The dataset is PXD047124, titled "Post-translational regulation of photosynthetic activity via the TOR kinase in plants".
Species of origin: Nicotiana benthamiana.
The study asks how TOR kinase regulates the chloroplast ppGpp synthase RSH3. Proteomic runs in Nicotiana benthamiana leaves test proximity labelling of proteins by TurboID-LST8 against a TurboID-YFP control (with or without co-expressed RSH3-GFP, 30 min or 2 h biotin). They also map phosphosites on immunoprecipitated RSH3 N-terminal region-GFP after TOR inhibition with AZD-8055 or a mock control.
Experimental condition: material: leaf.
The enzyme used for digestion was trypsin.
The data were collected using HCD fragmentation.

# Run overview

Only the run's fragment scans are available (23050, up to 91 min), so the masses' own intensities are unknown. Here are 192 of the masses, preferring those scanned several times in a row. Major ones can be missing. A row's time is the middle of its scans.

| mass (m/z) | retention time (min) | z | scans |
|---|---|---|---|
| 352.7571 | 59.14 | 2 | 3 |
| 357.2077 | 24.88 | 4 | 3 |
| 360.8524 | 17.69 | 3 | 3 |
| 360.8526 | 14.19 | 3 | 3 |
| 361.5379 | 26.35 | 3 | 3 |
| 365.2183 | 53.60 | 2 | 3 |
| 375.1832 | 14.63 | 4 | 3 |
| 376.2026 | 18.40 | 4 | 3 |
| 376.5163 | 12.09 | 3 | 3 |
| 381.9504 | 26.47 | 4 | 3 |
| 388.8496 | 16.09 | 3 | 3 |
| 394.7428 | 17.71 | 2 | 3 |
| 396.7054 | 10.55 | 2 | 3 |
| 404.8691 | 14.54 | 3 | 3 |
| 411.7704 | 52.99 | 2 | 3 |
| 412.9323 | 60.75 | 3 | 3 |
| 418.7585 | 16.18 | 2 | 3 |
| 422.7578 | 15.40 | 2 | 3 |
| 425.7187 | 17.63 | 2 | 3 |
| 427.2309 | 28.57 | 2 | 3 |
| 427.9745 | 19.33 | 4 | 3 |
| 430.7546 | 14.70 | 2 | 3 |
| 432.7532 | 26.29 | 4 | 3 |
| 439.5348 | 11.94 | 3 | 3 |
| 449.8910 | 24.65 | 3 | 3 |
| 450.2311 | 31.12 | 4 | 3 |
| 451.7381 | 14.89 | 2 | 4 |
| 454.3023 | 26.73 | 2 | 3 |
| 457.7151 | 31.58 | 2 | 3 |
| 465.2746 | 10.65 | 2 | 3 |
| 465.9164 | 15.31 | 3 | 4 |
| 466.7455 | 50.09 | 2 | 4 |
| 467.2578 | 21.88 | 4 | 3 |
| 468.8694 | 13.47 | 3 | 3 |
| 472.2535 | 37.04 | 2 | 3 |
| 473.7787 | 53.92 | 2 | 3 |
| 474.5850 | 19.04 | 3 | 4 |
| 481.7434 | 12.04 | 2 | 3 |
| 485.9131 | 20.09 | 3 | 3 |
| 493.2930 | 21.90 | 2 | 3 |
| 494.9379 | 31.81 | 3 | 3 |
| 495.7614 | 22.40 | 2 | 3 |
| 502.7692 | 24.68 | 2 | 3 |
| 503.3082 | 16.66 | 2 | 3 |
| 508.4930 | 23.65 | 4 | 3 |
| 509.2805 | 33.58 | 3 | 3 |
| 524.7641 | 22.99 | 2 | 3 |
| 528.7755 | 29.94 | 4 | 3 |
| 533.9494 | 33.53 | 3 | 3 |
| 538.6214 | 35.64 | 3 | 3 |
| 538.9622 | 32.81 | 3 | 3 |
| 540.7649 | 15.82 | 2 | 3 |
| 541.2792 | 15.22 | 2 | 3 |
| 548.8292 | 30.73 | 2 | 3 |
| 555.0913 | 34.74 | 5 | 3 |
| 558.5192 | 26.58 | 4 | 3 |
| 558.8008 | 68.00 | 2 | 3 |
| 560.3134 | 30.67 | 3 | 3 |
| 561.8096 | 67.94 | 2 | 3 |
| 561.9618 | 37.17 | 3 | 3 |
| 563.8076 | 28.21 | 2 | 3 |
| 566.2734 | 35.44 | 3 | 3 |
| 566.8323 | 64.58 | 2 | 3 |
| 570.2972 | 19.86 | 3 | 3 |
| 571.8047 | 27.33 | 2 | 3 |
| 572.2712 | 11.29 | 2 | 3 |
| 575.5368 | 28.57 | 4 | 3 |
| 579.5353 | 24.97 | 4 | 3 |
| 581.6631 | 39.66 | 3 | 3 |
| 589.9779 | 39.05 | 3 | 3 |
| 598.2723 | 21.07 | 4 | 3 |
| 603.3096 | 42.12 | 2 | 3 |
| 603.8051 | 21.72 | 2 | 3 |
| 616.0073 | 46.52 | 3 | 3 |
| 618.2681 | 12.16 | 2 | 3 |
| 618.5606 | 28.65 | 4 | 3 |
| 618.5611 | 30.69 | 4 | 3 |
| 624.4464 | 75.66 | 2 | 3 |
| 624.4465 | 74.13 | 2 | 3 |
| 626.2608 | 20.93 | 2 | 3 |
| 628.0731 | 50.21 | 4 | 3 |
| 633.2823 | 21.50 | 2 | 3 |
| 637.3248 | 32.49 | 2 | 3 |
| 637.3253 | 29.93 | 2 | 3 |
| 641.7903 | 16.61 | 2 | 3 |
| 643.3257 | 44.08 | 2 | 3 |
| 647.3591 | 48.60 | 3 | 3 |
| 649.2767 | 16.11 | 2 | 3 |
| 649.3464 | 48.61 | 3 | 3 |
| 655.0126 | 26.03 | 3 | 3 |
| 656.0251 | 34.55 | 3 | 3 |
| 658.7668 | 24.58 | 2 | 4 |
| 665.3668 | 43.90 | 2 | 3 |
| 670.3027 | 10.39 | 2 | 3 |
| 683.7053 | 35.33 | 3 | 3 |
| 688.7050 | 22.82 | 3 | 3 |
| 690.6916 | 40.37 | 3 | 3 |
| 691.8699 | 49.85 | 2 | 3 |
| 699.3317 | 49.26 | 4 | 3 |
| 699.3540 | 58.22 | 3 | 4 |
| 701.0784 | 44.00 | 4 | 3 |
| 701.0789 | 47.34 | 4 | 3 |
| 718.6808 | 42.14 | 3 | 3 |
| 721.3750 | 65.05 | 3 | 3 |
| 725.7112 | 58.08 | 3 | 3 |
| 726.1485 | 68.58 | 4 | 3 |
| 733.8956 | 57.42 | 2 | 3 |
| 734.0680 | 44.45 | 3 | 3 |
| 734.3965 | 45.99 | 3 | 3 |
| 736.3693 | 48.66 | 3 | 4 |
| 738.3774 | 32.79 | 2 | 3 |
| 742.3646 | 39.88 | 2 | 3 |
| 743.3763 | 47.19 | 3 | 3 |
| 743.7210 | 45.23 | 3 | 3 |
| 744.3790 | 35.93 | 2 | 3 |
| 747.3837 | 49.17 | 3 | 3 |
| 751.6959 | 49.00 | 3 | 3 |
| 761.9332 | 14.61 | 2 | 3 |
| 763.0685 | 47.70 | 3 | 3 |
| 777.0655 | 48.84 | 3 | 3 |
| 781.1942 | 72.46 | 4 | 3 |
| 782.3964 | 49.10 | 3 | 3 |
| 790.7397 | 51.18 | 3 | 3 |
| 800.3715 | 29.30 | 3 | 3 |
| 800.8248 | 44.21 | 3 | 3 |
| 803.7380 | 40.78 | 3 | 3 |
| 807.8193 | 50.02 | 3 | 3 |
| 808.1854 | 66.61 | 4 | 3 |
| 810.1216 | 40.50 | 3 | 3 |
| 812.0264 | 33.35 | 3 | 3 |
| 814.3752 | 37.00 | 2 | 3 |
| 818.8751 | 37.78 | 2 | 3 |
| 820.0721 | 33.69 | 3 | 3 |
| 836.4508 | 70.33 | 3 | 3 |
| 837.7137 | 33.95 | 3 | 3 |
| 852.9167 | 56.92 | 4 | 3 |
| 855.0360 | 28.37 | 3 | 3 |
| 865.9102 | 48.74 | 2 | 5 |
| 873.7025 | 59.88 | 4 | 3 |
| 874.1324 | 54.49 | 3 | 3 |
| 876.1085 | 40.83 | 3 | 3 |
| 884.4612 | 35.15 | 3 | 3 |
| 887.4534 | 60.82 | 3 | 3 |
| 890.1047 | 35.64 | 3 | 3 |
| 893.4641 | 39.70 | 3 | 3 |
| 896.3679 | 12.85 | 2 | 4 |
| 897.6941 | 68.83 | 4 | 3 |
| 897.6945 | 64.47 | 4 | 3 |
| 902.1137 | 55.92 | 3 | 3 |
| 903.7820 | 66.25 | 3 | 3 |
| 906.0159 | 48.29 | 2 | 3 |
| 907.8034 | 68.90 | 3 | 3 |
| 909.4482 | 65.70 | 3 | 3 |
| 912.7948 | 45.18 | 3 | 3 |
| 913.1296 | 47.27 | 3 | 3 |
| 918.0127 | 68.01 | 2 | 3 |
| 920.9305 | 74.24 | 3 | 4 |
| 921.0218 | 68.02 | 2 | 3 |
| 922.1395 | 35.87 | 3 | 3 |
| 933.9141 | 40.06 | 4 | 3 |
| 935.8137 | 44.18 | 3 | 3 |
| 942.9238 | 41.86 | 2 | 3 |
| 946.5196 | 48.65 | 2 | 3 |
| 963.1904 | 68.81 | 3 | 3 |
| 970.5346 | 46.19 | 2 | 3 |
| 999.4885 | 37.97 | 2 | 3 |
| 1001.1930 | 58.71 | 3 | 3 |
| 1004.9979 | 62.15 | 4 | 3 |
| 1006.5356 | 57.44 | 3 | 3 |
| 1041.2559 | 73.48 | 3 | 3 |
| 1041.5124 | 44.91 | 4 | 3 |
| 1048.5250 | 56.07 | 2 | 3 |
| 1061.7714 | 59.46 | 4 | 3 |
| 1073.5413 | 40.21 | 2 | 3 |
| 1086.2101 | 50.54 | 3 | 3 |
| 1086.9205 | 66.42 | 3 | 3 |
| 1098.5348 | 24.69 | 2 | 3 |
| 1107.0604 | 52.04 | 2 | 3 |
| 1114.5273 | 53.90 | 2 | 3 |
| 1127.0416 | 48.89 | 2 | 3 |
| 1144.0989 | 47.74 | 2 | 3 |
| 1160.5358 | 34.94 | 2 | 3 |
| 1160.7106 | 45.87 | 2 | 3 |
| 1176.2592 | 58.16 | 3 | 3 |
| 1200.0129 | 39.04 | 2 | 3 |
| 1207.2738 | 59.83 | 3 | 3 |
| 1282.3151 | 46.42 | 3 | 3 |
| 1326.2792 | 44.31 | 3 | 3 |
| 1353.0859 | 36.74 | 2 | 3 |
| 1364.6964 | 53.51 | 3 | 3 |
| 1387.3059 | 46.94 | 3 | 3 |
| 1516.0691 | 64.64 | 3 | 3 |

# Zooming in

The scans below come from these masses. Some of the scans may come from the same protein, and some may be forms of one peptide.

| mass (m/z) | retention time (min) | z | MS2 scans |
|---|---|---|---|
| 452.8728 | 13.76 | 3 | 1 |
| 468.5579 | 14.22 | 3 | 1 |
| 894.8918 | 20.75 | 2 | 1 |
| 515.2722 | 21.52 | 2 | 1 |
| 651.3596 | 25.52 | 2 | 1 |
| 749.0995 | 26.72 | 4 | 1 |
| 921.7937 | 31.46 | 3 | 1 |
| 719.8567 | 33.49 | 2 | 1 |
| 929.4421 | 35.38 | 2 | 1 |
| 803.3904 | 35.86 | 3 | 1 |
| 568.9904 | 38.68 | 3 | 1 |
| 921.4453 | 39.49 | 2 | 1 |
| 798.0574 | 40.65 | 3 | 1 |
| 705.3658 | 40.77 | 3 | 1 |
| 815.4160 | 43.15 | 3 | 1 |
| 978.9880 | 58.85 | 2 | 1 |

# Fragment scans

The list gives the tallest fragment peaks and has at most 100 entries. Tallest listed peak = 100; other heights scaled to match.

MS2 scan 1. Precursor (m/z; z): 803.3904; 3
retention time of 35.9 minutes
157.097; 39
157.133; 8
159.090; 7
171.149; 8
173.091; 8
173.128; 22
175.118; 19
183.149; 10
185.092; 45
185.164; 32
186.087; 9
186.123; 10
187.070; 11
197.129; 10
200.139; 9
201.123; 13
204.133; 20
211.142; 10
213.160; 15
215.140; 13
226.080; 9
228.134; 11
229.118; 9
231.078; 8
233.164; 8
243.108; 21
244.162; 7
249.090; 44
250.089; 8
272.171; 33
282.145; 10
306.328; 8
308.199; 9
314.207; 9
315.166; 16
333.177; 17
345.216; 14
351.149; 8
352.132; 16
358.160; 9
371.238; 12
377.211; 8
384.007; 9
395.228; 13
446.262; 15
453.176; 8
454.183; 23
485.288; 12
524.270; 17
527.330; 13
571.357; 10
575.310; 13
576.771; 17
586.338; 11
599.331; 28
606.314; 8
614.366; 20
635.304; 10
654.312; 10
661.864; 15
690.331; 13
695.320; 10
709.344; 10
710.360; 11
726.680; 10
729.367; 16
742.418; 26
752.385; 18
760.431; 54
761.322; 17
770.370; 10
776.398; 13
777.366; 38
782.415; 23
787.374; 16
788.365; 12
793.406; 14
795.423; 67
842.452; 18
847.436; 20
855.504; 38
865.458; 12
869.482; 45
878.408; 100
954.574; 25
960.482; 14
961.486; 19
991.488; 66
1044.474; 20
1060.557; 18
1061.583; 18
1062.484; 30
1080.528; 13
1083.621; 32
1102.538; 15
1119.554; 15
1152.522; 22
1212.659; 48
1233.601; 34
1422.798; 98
Putative peptide: VLTM(+15.99)ESQADALNQLTSDELEGK
Est. probability: 99%
From: Membrane-associated protein VIPP1, chloroplastic isoform X1 (LOC104238385, A0A1U7XVP6, Nicotiana sylvestris)
Labelled peaks:
- y8, 878.408
- y9, 991.488
- y7, 777.366
- y11, 1233.601
- a2, 185.164
- b10, 1062.484
- b10-H2O, 1044.474
- y2, 204.133
- y3, 333.177
- y3-H2O, 315.166
- b7-H2O, 787.374
- y10, 1119.554
- y4, 446.262
- b2, 213.160
- y10-NH3, 1102.538
- y6, 690.331
- y5, 575.310
- y2-H2O, 186.123
- y21³⁺, 770.370
- DEL internal, 358.160
- b3, 314.207
Probably mixed in: SPPIEEVIQSGVVPR [z=2] - y1 175.118, b2 185.092, y2 272.171, b3 282.145, y3 371.238, b4 395.228, b5 524.270, y5 527.330, y6 614.366, y7 742.418, b7 752.385, y8 855.504, y9 954.574, y10 1083.621, y11 1212.659, y13 1422.798

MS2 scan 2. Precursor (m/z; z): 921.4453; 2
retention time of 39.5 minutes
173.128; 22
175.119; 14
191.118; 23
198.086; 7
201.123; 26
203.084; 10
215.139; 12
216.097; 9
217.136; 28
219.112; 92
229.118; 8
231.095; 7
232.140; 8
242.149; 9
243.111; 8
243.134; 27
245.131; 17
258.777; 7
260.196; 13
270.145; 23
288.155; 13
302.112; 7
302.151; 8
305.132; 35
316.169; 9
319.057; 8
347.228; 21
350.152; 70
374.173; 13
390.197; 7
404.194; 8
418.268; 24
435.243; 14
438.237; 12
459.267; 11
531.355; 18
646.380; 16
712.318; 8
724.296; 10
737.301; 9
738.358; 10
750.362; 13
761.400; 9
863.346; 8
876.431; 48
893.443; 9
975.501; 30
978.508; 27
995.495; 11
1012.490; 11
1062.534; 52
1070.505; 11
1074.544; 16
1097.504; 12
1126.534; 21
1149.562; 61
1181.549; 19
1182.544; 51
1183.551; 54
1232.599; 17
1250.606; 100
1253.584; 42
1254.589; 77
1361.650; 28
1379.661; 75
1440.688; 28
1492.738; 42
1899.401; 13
Putative peptide: FAMLETSSVDDDLASLK
Est. probability: 99%
From: Membrane-associated protein VIPP1, chloroplastic isoform X1 (LOC104238385, A0A1U7XVP6, Nicotiana sylvestris)
Labelled peaks:
- y12, 1250.606
- b2, 219.112
- y13, 1379.661
- b3, 350.152
- y11, 1149.562
- y10, 1062.534
- y8, 876.431
- y14, 1492.738
- y9, 975.501
- ML-CO internal, 217.136
- y13-H2O, 1361.650
- LE internal, 243.134
- SL internal, 201.123
- y4, 418.268
- a2, 191.118
- SL-CO internal, 173.128
- y3, 347.228
- y5, 531.355
- ML internal, 245.131
- y12-H2O, 1232.599
- y6, 646.380
- MLE internal, 374.173
- y2, 260.196
- LE-CO internal, 215.139
- y14-NH3²⁺, 738.358
- AM internal, 203.084
- y7, 761.400
- AML internal, 316.169
- DL internal, 229.118

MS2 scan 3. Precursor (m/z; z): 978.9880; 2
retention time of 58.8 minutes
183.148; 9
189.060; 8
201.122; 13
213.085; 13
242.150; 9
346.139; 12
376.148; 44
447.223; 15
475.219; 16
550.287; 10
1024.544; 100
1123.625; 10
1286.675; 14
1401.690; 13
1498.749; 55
Putative peptide: (-17.03)-QYALPDYVPFLISEYR
Est. probability: 90%
From: GDSL esterase/lipase At5g33370-like isoform X1 (LOC104215890, A0A1U7VCL2, Nicotiana sylvestris)
Labelled peaks:
- y8, 1024.544
- y12, 1498.749
- PDY internal, 376.148
- PDYV internal, 475.219
- y10, 1286.675
- IS internal, 201.122
- y11, 1401.690
- PD internal, 213.085
- b3, 346.139
- y9, 1123.625

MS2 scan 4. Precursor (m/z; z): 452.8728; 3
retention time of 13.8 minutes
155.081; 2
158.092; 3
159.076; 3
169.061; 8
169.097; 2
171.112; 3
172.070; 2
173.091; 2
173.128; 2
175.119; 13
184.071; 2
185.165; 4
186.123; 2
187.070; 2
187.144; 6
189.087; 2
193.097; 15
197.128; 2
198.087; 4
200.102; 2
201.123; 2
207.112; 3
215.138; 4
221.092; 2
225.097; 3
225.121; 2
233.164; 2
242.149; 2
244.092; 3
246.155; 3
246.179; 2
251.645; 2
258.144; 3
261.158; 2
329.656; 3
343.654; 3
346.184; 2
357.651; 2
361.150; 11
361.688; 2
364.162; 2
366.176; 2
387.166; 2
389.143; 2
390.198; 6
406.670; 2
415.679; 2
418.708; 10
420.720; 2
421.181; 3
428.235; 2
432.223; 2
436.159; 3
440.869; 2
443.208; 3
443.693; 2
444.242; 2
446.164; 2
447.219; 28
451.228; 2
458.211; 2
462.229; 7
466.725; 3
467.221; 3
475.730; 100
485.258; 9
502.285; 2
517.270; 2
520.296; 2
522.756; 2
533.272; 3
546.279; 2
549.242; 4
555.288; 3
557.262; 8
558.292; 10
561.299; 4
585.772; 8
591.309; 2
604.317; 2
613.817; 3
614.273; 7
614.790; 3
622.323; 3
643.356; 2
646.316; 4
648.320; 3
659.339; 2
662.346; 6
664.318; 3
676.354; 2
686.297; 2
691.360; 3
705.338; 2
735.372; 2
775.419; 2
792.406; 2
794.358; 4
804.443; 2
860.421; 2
Putative peptide: EGGYGGGGGYGGGRR
Est. probability: 99%
From: Glycine-rich RNA-binding protein-like (LOC104224659, Q40426, Nicotiana sylvestris)
Labelled peaks:
- y11²⁺, 475.730
- y10²⁺, 447.219
- GY-CO internal, 193.097
- y1, 175.119
- y9²⁺, 418.708
- y5-NH3, 485.258
- b2-H2O, 169.061
- y12²⁺, 557.262
- y13²⁺, 585.772
- y8²⁺, 390.198
- a2, 159.076
- y11-NH3²⁺, 467.221
- y6-NH3, 648.320
- y1-NH3, 158.092
- b3, 244.092
- y5, 502.285
- b2, 187.070
- y4-NH3, 428.235
- GY internal, 221.092
- y7²⁺, 361.688
- y5²⁺, 251.645
- y7-NH3, 705.338
- GGG internal, 172.070
- b4-H2O, 389.143
- b5-H2O, 446.164

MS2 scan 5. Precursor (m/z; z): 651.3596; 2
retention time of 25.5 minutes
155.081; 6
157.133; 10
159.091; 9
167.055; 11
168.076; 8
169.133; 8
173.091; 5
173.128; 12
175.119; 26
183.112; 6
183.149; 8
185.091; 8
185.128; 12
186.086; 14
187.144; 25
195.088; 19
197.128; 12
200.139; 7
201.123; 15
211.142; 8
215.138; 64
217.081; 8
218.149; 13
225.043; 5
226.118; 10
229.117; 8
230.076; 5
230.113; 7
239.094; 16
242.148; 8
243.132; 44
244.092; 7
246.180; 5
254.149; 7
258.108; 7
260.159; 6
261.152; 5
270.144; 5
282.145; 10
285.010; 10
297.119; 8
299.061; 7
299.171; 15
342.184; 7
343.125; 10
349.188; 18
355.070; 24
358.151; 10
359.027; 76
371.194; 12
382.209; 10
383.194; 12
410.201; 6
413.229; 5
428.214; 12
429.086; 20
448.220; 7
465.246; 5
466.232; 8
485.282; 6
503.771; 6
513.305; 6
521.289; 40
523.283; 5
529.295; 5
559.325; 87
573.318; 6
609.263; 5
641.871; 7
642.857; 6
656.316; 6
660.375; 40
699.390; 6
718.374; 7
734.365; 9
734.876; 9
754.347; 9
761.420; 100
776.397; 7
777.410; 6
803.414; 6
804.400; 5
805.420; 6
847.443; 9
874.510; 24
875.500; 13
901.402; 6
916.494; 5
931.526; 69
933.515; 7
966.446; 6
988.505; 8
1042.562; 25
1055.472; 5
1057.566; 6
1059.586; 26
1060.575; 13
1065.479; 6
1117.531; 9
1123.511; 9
Putative peptide: LEQGITTPLMAK
Est. probability: 99%
From: DNA-damage-repair/toleration protein DRT111, chloroplastic (LOC104245365, A0A1U7YBD3, Nicotiana sylvestris)
Labelled peaks:
- y7, 761.420
- y5, 559.325
- y9, 931.526
- a2, 215.138
- b2, 243.132
- y10-H2O²⁺, 521.289
- y6, 660.375
- y10, 1059.586
- y10-NH3, 1042.562
- y8, 874.510
- y3, 349.188
- QGI internal, 299.171
- y2-NH3, 201.123
- QG internal, 186.086
- y2, 218.149
- b3, 371.194
- b4, 428.214
- PL internal, 211.142
- PL-CO internal, 183.149
- PLM internal, 342.184
- EQ internal, 258.108
- y2-H2O, 200.139
- EQ-CO internal, 230.113
- b4-H2O, 410.201
- p-NH3²⁺, 642.857
- b5-H2O, 523.283

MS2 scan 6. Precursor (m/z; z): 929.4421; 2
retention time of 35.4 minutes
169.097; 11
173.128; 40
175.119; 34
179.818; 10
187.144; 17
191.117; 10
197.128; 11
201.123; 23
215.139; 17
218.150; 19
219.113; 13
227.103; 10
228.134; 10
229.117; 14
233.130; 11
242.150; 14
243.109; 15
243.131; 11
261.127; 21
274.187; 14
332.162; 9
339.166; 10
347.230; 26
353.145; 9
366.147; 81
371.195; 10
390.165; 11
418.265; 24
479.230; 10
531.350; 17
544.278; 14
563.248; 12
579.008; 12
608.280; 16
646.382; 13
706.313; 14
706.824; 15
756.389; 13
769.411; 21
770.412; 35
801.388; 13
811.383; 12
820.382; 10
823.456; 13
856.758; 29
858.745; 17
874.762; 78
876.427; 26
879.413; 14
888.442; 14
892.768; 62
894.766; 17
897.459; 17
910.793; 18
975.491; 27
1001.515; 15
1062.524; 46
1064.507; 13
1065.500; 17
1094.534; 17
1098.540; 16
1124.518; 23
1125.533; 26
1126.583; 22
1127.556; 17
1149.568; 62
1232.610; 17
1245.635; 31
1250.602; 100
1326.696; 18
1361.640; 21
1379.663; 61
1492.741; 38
Compared with scan 2, this peptide measures about 15.99 Da heavier. Recurring here: that scan's y6, y8, y9, y10, y11, y12, y13 and y14. Moved by the same mass: scan 2's b3 to 366.147.
Putative peptide: FAM(+15.99)LETSSVDDDLASLK
Est. probability: 99%
From: Membrane-associated protein VIPP1, chloroplastic isoform X1 (LOC104238385, A0A1U7XVP6, Nicotiana sylvestris)
Labelled peaks:
- y12, 1250.602
- b3, 366.147
- y11, 1149.568
- y13, 1379.663
- y10, 1062.524
- y14, 1492.741
- y9, 975.491
- y8, 876.427
- y3, 347.230
- y4, 418.265
- y13-H2O, 1361.640
- y12-H2O, 1232.610
- y5, 531.350
- b5, 608.280
- b5-CH4SO, 544.278
- b2, 219.113
- y6, 646.382
- y15-H2O²⁺, 811.383
- a2, 191.117
- y15²⁺, 820.382
- b4, 479.230
- AM(+15.99)L internal, 332.162

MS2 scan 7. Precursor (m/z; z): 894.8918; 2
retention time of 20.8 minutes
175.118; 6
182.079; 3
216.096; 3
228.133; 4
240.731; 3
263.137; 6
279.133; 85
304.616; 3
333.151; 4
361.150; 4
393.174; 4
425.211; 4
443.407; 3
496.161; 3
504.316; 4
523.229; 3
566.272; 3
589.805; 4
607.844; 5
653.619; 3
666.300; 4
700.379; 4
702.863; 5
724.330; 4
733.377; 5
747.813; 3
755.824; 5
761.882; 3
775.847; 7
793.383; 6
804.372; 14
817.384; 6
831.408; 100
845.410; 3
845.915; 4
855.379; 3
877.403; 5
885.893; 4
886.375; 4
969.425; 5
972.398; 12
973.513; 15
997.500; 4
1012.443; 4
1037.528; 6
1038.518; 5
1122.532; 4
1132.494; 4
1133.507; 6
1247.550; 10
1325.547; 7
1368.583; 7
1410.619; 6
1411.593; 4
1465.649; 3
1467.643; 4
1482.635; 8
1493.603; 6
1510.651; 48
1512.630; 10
Putative peptide: GASYYNC(+57.02)RPGAQANPY
Est. probability: 99%
From: Rapid alkalinization factor-like (LOC104230698, A0A1U7X4R2, Nicotiana sylvestris)
Labelled peaks:
- y2, 279.133
- b14, 1510.651
- b8, 972.398
- y11, 1247.550
- b12, 1325.547
- b14-NH3, 1493.603
- y10, 1133.507
- y12, 1410.619
- y8, 817.384
- b14²⁺, 755.824
- p-H2O²⁺, 885.893
- b4-H2O, 361.150
- p-NH3²⁺, 886.375
- y3, 393.174
- PGAQA internal, 425.211
- b3, 216.096
- y1, 182.079

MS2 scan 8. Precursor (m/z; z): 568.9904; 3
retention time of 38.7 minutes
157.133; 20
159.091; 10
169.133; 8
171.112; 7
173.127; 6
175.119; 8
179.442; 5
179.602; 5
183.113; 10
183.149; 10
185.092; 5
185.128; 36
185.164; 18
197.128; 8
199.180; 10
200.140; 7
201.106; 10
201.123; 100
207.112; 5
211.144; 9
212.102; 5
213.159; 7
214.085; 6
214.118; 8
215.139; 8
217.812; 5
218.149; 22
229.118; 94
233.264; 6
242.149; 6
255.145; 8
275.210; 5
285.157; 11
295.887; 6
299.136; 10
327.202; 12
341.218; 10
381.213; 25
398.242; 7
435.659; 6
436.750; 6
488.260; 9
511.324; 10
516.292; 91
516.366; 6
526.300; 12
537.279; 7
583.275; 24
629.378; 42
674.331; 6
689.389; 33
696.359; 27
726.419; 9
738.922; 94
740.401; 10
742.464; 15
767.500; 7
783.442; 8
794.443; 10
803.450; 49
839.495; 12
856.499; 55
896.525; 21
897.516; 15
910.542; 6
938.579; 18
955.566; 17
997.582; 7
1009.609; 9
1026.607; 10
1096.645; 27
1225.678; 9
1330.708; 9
Putative peptide: VEVALRDLILSDYAK
Est. probability: 99%
From: Pre-mRNA-processing-splicing factor 8-like (LOC104226961, A0A1U7WJD8, Nicotiana sylvestris)
Labelled peaks:
- a2, 201.123
- y13²⁺, 738.922
- b2, 229.118
- y14²⁺, 803.450
- AL internal, 185.128
- y12²⁺, 689.389
- y6, 696.359
- y3, 381.213
- y5, 583.275
- y2, 218.149
- b8, 896.525
- AL-CO internal, 157.133
- y14-H2O²⁺, 794.443
- b9, 1009.609
- b7, 783.442
- y2-H2O, 200.140
- VA internal, 171.112

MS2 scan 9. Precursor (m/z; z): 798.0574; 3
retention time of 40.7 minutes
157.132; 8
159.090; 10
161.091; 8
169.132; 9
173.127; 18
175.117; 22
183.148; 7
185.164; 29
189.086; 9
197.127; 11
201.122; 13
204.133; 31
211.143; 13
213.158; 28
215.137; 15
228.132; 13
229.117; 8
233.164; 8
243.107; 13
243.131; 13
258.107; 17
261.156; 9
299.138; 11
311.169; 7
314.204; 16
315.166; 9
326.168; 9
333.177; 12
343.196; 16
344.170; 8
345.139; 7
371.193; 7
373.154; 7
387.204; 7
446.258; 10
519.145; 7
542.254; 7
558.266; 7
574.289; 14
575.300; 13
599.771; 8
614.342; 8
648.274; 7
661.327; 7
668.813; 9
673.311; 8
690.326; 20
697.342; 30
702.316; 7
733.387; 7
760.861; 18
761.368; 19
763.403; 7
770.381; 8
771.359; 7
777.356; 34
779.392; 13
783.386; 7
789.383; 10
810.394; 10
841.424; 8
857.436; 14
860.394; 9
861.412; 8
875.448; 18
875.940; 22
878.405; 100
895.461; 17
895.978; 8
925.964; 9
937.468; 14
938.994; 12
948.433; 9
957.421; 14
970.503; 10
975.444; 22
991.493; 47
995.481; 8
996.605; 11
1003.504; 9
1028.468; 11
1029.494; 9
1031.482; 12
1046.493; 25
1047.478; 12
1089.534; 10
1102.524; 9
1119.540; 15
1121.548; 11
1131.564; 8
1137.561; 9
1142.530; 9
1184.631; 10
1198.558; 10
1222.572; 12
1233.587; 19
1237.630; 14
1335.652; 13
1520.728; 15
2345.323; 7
Relative to scan 1, the neutral mass is about 16.00 Da lighter. Shared peaks include that scan's y4, y5, y6, y7, y8, y9, y10 and y11. Shifted by that mass: that scan's b10 to 1046.493.
Putative peptide: VLTMESQADALNQLTSDELEGK
Est. probability: 99%
From: Membrane-associated protein VIPP1, chloroplastic isoform X1 (LOC104238385, A0A1U7XVP6, Nicotiana sylvestris)
Labelled peaks:
- y8, 878.405
- y9, 991.493
- y7, 777.356
- y2, 204.133
- a2, 185.164
- b2, 213.158
- b10, 1046.493
- b9, 975.444
- y6, 690.326
- y11, 1233.587
- ADA internal, 258.107
- QLT internal, 343.196
- b3, 314.204
- y10, 1119.540
- LT internal, 215.137
- b9-H2O, 957.421
- b5, 574.289
- LN internal, 228.132
- EL internal, 243.131
- NQ internal, 243.107
- y5, 575.300
- y3, 333.177
- y19-NH3²⁺, 1031.482
- LT-H2O internal, 197.127
- b10-H2O, 1028.468
- b7, 789.383
- y4, 446.258
- b11-NH3, 1142.530
- y8-H2O, 860.394
- y3-H2O, 315.166
- TS internal, 189.086
- y10-NH3, 1102.524
- y6-NH3, 673.311
- TS-CO internal, 161.091
- ADAL internal, 371.193
- b7-H2O, 771.359
- y5-NH3, 558.266
- b6, 661.327
- ESQ internal, 345.139

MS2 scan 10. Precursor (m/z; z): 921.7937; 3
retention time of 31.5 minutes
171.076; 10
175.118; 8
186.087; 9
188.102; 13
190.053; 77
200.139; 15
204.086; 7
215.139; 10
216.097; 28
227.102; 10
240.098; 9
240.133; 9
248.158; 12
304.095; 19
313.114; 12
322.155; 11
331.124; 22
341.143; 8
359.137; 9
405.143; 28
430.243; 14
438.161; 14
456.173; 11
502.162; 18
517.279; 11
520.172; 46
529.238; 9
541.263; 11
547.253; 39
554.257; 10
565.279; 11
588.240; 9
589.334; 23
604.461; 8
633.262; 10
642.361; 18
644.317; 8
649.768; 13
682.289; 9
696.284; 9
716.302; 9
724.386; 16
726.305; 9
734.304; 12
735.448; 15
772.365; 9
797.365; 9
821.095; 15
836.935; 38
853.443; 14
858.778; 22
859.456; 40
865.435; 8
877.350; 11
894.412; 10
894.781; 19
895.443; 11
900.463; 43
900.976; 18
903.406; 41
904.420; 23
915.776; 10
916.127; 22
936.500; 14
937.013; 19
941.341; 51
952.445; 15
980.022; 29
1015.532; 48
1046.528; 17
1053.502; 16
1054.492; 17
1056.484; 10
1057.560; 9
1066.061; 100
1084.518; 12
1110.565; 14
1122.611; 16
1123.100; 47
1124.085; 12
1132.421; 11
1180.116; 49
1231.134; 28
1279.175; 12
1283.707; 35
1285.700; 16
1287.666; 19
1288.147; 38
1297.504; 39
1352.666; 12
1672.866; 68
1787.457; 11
Putative peptide: (+42.01)-M(+15.99)NTDITASAKPEYPVIDRNPPFTK
Est. probability: 99%
From: Uncharacterized protein LOC104227631 (LOC104227631, A0A1U7WE20, Nicotiana sylvestris)
Labelled peaks:
- y19²⁺, 1066.061
- b1, 190.053
- y14, 1672.866
- y21²⁺, 1180.116
- y18²⁺, 1015.532
- b4, 520.172
- p-CH4SO³⁺, 900.463
- y14²⁺, 836.935
- y11, 1283.707
- y17²⁺, 980.022
- NT internal, 216.097
- b3, 405.143
- y5, 589.334
- y23³⁺, 858.778
- NTD internal, 331.124
- p-NH3³⁺, 916.127
- b2, 304.095
- y23²⁺, 1287.666
- y15²⁺, 900.976
- b4-H2O, 502.162
- y11²⁺, 642.361
- y20²⁺, 1122.611
- AK internal, 200.139
- y16²⁺, 936.500
- y7²⁺, 430.243
- NT-CO internal, 188.102
- NTD-H2O internal, 313.114
- b6, 734.304
- y2, 248.158
- b16²⁺, 895.443
- b4-CH4SO, 456.173
- IT internal, 215.139
- b5, 633.262
- PE internal, 227.102
- p-H2O³⁺, 915.776
- y19-NH3²⁺, 1057.560
- b2-CH4SO, 240.098
- b6-H2O, 716.302
- b3-CH4SO, 341.143

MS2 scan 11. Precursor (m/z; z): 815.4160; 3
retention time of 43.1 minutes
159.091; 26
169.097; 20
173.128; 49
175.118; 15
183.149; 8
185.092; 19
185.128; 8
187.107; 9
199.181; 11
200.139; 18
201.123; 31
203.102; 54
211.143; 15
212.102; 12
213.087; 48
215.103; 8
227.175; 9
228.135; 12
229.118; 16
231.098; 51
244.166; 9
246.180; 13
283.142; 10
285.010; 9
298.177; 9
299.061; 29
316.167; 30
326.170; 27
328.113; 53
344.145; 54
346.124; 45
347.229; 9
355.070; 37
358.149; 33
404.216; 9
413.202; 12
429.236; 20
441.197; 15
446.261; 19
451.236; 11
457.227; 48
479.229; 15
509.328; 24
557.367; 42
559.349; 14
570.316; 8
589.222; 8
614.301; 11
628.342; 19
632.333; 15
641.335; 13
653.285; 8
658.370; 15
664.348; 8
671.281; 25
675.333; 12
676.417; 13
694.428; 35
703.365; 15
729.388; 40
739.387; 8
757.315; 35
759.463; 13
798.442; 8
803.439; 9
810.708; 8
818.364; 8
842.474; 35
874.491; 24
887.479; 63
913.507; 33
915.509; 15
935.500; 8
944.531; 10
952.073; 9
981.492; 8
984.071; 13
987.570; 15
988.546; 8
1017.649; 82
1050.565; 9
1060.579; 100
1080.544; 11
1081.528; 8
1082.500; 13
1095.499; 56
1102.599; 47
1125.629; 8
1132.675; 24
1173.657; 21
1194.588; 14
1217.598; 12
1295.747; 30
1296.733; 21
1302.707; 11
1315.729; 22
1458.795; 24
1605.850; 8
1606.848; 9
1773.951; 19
Putative peptide: TEDPDLPAFYYDPLIHPIVTK
Est. probability: 98%
From: Pre-mRNA-processing-splicing factor 8-like (LOC104226961, A0A1U7WJD8, Nicotiana sylvestris)
Labelled peaks:
- y9, 1017.649
- y15²⁺, 887.479
- a2, 203.102
- b3-H2O, 328.113
- b2, 231.098
- b2-H2O, 213.087
- b3, 346.124
- y5, 557.367
- PAFYYD internal, 757.315
- y6, 694.428
- y11, 1295.747
- PAF internal, 316.167
- PDL internal, 326.170
- b6, 671.281
- y12, 1458.795
- y10, 1132.675
- y9²⁺, 509.328
- y15, 1773.951
- PAFY internal, 479.229
- DPDL internal, 441.197
- y6-H2O, 676.417
- y3, 347.229
- y13 isotope, 1606.848
- y13²⁺, 803.439
- y13, 1605.850
- b6-H2O, 653.285
- y16-NH3²⁺, 935.500

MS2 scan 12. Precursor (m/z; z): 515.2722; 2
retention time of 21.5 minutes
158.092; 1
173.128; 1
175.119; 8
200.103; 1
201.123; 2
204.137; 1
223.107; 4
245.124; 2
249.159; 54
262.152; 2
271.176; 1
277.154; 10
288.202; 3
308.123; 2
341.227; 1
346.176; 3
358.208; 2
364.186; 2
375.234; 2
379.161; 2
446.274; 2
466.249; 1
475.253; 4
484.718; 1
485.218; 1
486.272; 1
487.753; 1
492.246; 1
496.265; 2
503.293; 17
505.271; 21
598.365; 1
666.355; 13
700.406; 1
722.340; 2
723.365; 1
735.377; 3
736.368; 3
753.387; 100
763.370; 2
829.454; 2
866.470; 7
Putative peptide: YISYGALSR
Est. probability: 99%
From: Rapid alkalinization factor-like (LOC104230698, A0A1U7X4R2, Nicotiana sylvestris)
Labelled peaks:
- y7, 753.387
- a2, 249.159
- y5, 503.293
- y6, 666.355
- b2, 277.154
- y1, 175.119
- y8, 866.470
- y7-H2O, 735.377
- b3-H2O, 346.176
- y7-NH3, 736.368
- y2-NH3, 245.124
- b3, 364.186
- y4, 446.274
- SYG internal, 308.123
- SYGA internal, 379.161
- y3-NH3, 358.208
- IS internal, 201.123
- y2, 262.152
- y3, 375.234
- IS-CO internal, 173.128
- y1-NH3, 158.092

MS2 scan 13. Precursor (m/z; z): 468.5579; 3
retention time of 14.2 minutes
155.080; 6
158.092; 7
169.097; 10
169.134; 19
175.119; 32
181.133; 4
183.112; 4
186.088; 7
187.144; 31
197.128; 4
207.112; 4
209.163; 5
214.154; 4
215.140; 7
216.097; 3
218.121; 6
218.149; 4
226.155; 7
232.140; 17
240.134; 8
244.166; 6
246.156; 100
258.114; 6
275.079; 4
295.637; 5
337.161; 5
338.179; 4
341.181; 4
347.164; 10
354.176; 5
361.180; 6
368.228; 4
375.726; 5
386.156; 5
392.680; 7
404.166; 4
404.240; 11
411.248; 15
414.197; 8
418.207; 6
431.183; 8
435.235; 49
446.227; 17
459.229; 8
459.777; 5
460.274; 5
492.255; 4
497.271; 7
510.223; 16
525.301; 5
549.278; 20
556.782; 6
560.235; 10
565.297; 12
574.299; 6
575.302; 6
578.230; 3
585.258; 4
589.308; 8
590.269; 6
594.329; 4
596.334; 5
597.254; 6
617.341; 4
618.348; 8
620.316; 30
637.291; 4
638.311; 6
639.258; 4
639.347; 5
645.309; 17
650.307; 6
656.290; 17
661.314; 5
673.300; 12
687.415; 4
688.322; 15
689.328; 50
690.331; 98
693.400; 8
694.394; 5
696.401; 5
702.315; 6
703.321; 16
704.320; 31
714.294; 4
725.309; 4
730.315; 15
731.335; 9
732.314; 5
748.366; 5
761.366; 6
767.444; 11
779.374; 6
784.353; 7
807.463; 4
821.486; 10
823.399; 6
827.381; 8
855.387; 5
Putative peptide: NC(+57.02)RPGAQANPYR
Est. probability: 99%
From: Rapid alkalinization factor-like (LOC104230698, A0A1U7X4R2, Nicotiana sylvestris)
Labelled peaks:
- y3, 435.235
- y1, 175.119
- y5, 620.316
- y4, 549.278
- y11²⁺, 645.309
- b6, 656.290
- b4-H2O, 510.223
- y10²⁺, 565.297
- b3, 431.183
- y1-NH3, 158.092
- b7, 784.353
- b7²⁺, 392.680
- y3²⁺, 218.121
- y10-NH3²⁺, 556.782
- y3-NH3, 418.207
- b8, 855.387
- PGAQ internal, 354.176
- y6, 748.366
- y2, 338.179
- b5, 585.258
- b2, 275.079
- b3²⁺, 216.097

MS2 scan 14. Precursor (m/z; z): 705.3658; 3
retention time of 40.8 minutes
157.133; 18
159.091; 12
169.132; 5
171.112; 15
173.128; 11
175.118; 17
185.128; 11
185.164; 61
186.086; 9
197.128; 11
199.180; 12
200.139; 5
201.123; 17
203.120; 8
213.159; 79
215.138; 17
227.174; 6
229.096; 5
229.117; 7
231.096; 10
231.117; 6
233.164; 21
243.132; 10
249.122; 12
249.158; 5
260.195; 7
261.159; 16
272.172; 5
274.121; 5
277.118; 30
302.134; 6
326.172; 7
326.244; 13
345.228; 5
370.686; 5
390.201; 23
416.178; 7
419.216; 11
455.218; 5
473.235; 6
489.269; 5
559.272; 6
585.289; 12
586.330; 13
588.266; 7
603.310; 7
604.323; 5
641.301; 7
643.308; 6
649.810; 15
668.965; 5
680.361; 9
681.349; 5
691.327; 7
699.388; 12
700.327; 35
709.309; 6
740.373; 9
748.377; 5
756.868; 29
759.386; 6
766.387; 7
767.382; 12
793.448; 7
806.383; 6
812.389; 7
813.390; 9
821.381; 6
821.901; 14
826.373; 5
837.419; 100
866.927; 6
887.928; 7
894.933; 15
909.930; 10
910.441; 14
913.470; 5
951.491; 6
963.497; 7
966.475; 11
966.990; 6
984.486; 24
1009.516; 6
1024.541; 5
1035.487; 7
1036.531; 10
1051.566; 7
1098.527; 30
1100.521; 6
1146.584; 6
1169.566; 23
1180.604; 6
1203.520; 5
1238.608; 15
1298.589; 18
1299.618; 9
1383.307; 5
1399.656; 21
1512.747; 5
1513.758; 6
Putative peptide: VLIFEITEANFPHEEAVR
Est. probability: 99%
From: DNA-damage-repair/toleration protein DRT111, chloroplastic (LOC104245365, A0A1U7YBD3, Nicotiana sylvestris)
Labelled peaks:
- y7, 837.419
- b2, 213.159
- a2, 185.164
- y12²⁺, 700.327
- FE internal, 277.118
- y9, 1098.527
- y13²⁺, 756.868
- y8, 984.486
- y10, 1169.566
- IFE internal, 390.201
- y12, 1399.656
- IF-CO internal, 233.164
- y11, 1298.589
- IT internal, 215.138
- y1, 175.118
- IF internal, 261.159
- y15²⁺, 894.933
- y11²⁺, 649.810
- AV internal, 171.112
- b3, 326.244
- LI-CO internal, 199.180
- y10²⁺, 585.289
- FE-CO internal, 249.122
- y7²⁺, 419.216
- y8-H2O, 966.475
- IT-H2O internal, 197.128
- EI internal, 243.132
- TE internal, 231.096
- y6, 740.373
- AN internal, 186.086
- TEAN internal, 416.178
- y14-H2O²⁺, 812.389
- y5, 603.310
- y12-H2O²⁺, 691.327
- y11-NH3²⁺, 641.301
- LI internal, 227.174
- y14²⁺, 821.381
- TEA internal, 302.134
- y13 isotope, 1513.758
- y6²⁺, 370.686
- y3, 345.228
- y13, 1512.747

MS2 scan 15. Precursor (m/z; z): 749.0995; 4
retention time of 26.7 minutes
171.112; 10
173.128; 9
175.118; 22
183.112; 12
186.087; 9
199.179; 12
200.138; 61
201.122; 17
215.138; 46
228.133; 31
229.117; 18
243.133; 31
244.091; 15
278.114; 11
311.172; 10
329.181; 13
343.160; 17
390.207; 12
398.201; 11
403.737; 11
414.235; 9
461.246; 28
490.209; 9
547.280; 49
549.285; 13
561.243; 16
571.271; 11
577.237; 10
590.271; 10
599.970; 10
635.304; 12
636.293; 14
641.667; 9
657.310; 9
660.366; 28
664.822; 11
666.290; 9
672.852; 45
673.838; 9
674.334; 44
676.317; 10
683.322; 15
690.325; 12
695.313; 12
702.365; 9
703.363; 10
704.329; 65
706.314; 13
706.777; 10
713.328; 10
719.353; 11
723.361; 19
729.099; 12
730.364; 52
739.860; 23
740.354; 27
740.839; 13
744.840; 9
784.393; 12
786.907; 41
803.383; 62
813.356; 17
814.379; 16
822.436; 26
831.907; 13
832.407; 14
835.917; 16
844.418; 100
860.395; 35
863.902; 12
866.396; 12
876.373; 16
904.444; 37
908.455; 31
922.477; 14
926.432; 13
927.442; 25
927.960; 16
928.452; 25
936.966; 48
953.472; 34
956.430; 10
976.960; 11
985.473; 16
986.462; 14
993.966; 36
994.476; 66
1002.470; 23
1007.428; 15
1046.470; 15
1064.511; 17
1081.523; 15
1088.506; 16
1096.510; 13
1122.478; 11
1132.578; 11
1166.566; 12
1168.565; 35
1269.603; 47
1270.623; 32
Putative peptide: SMRDAIEGM(+15.99)NGQDLDGRNITVNEAQSR
Est. probability: 90%
From: Glycine-rich RNA-binding protein-like (LOC104249507, Q40425, Nicotiana sylvestris)
Labelled peaks:
- y15²⁺, 844.418
- y18²⁺ isotope, 994.476
- y6, 704.329
- b7, 803.383
- y13²⁺, 730.364
- y17²⁺, 936.966
- y12²⁺, 672.852
- b6, 674.334
- y14²⁺, 786.907
- y8, 904.444
- y18²⁺, 993.966
- b8, 860.395
- y16²⁺, 908.455
- y4, 461.246
- y17-NH3²⁺, 928.452
- y1, 175.118
- VNE internal, 343.160
- b5, 561.243
- y18-NH3²⁺, 985.473
- y15-NH3²⁺, 835.917
- y17-H2O²⁺, 927.960
- b9, 1007.428
- NIT internal, 329.181
- y3, 390.207
- NIT-H2O internal, 311.172
- b6-NH3, 657.310
- p-NH3⁴⁺, 744.840
- b4, 490.209

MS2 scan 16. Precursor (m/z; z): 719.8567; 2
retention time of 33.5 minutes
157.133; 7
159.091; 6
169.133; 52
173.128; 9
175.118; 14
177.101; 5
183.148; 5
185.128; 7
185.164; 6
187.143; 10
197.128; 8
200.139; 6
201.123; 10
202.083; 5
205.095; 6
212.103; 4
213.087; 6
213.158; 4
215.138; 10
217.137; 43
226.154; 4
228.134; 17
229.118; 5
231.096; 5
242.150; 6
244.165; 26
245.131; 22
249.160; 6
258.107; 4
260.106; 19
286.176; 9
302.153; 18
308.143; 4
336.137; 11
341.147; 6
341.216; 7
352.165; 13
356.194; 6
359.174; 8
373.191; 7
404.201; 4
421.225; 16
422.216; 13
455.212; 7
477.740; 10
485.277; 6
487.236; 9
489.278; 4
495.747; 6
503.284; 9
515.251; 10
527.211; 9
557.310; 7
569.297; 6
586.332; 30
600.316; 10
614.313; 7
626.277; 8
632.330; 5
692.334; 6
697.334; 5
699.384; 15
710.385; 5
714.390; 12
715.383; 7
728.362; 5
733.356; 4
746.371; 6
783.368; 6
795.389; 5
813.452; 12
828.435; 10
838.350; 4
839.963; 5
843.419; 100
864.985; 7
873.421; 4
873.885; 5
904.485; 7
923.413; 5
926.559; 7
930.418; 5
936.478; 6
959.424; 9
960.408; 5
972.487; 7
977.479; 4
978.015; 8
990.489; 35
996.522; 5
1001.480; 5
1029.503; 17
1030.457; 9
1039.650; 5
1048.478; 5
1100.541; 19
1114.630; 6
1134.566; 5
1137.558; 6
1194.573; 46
Putative peptide: LMGFFPNEGEVAK
Est. probability: 99%
From: Uncharacterized protein LOC104227631 (LOC104227631, A0A1U7WE20, Nicotiana sylvestris)
Labelled peaks:
- y8, 843.419
- y11, 1194.573
- a2, 217.137
- y9, 990.489
- b2, 245.131
- b3, 302.153
- y8²⁺, 422.216
- GFF internal, 352.165
- MGF internal, 336.137
- y2-NH3, 201.123
- y5, 503.284
- PNEGE internal, 527.211
- y9-NH3²⁺, 487.236
- PNEGEV internal, 626.277
- FPN internal, 359.174
- y9-H2O, 972.487
- y6-H2O, 614.313
- y5-H2O, 485.277
- y2-H2O, 200.139
- y10, 1137.558
- y9²⁺, 495.747
- y7, 746.371
- PNE internal, 341.147
- y7-H2O, 728.362
- y6, 632.330

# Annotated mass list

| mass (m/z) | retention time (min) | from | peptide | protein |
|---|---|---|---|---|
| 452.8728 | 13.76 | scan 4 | EGGYGGGGGYGGGRR | Glycine-rich RNA-binding protein-like (Q40426) |
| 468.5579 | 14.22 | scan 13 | NC(+57.02)RPGAQANPYR | Rapid alkalinization factor-like (A0A1U7X4R2) |
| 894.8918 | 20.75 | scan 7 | GASYYNC(+57.02)RPGAQANPY | Rapid alkalinization factor-like (A0A1U7X4R2) |
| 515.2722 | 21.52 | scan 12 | YISYGALSR | Rapid alkalinization factor-like (A0A1U7X4R2) |
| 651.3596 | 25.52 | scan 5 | LEQGITTPLMAK | DNA-damage-repair/toleration protein DRT111, chloroplastic (A0A1U7YBD3) |
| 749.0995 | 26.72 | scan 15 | SMRDAIEGM(+15.99)NGQDLDGRNITVNEAQSR | Glycine-rich RNA-binding protein-like (Q40425) |
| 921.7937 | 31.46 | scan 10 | (+42.01)-M(+15.99)NTDITASAKPEYPVIDRNPPFTK | Uncharacterized protein LOC104227631 (A0A1U7WE20) |
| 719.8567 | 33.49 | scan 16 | LMGFFPNEGEVAK | Uncharacterized protein LOC104227631 (A0A1U7WE20) |
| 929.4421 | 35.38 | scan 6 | FAM(+15.99)LETSSVDDDLASLK | Membrane-associated protein VIPP1, chloroplastic isoform X1 (A0A1U7XVP6) |
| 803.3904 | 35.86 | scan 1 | VLTM(+15.99)ESQADALNQLTSDELEGK | Membrane-associated protein VIPP1, chloroplastic isoform X1 (A0A1U7XVP6) |
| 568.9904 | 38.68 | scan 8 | VEVALRDLILSDYAK | Pre-mRNA-processing-splicing factor 8-like (A0A1U7WJD8) |
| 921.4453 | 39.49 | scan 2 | FAMLETSSVDDDLASLK | Membrane-associated protein VIPP1, chloroplastic isoform X1 (A0A1U7XVP6) |
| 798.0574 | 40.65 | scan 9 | VLTMESQADALNQLTSDELEGK | Membrane-associated protein VIPP1, chloroplastic isoform X1 (A0A1U7XVP6) |
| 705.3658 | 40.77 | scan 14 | VLIFEITEANFPHEEAVR | DNA-damage-repair/toleration protein DRT111, chloroplastic (A0A1U7YBD3) |
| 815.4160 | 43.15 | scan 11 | TEDPDLPAFYYDPLIHPIVTK | Pre-mRNA-processing-splicing factor 8-like (A0A1U7WJD8) |
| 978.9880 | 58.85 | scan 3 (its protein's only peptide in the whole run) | (-17.03)-QYALPDYVPFLISEYR | GDSL esterase/lipase At5g33370-like isoform X1 (A0A1U7VCL2) (rests on one peptide) |

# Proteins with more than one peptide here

- Scans 1, 2, 6 and 9: 2 peptides of Membrane-associated protein VIPP1, chloroplastic isoform X1 (LOC104238385, A0A1U7XVP6, Nicotiana sylvestris). These scans cover residues 245-283 of its 330 residues.
- Scans 5 and 14: 2 peptides of DNA-damage-repair/toleration protein DRT111, chloroplastic (LOC104245365, A0A1U7YBD3, Nicotiana sylvestris). These scans cover residues 234-245 and 318-335 of its 388 residues.
- Scans 7, 12 and 13: 3 peptides of Rapid alkalinization factor-like (LOC104230698, A0A1U7X4R2, Nicotiana sylvestris). These scans cover residues 84-92 and 101-117 of its 128 residues.
- Scans 8 and 11: 2 peptides of Pre-mRNA-processing-splicing factor 8-like (LOC104226961, A0A1U7WJD8, Nicotiana sylvestris). These scans cover residues 401-421 and 2039-2053 of its 2395 residues.
- Scans 10 and 16: 2 peptides of Uncharacterized protein LOC104227631 (LOC104227631, A0A1U7WE20, Nicotiana sylvestris). These scans cover residues 1-24 and 85-97 of its 101 residues.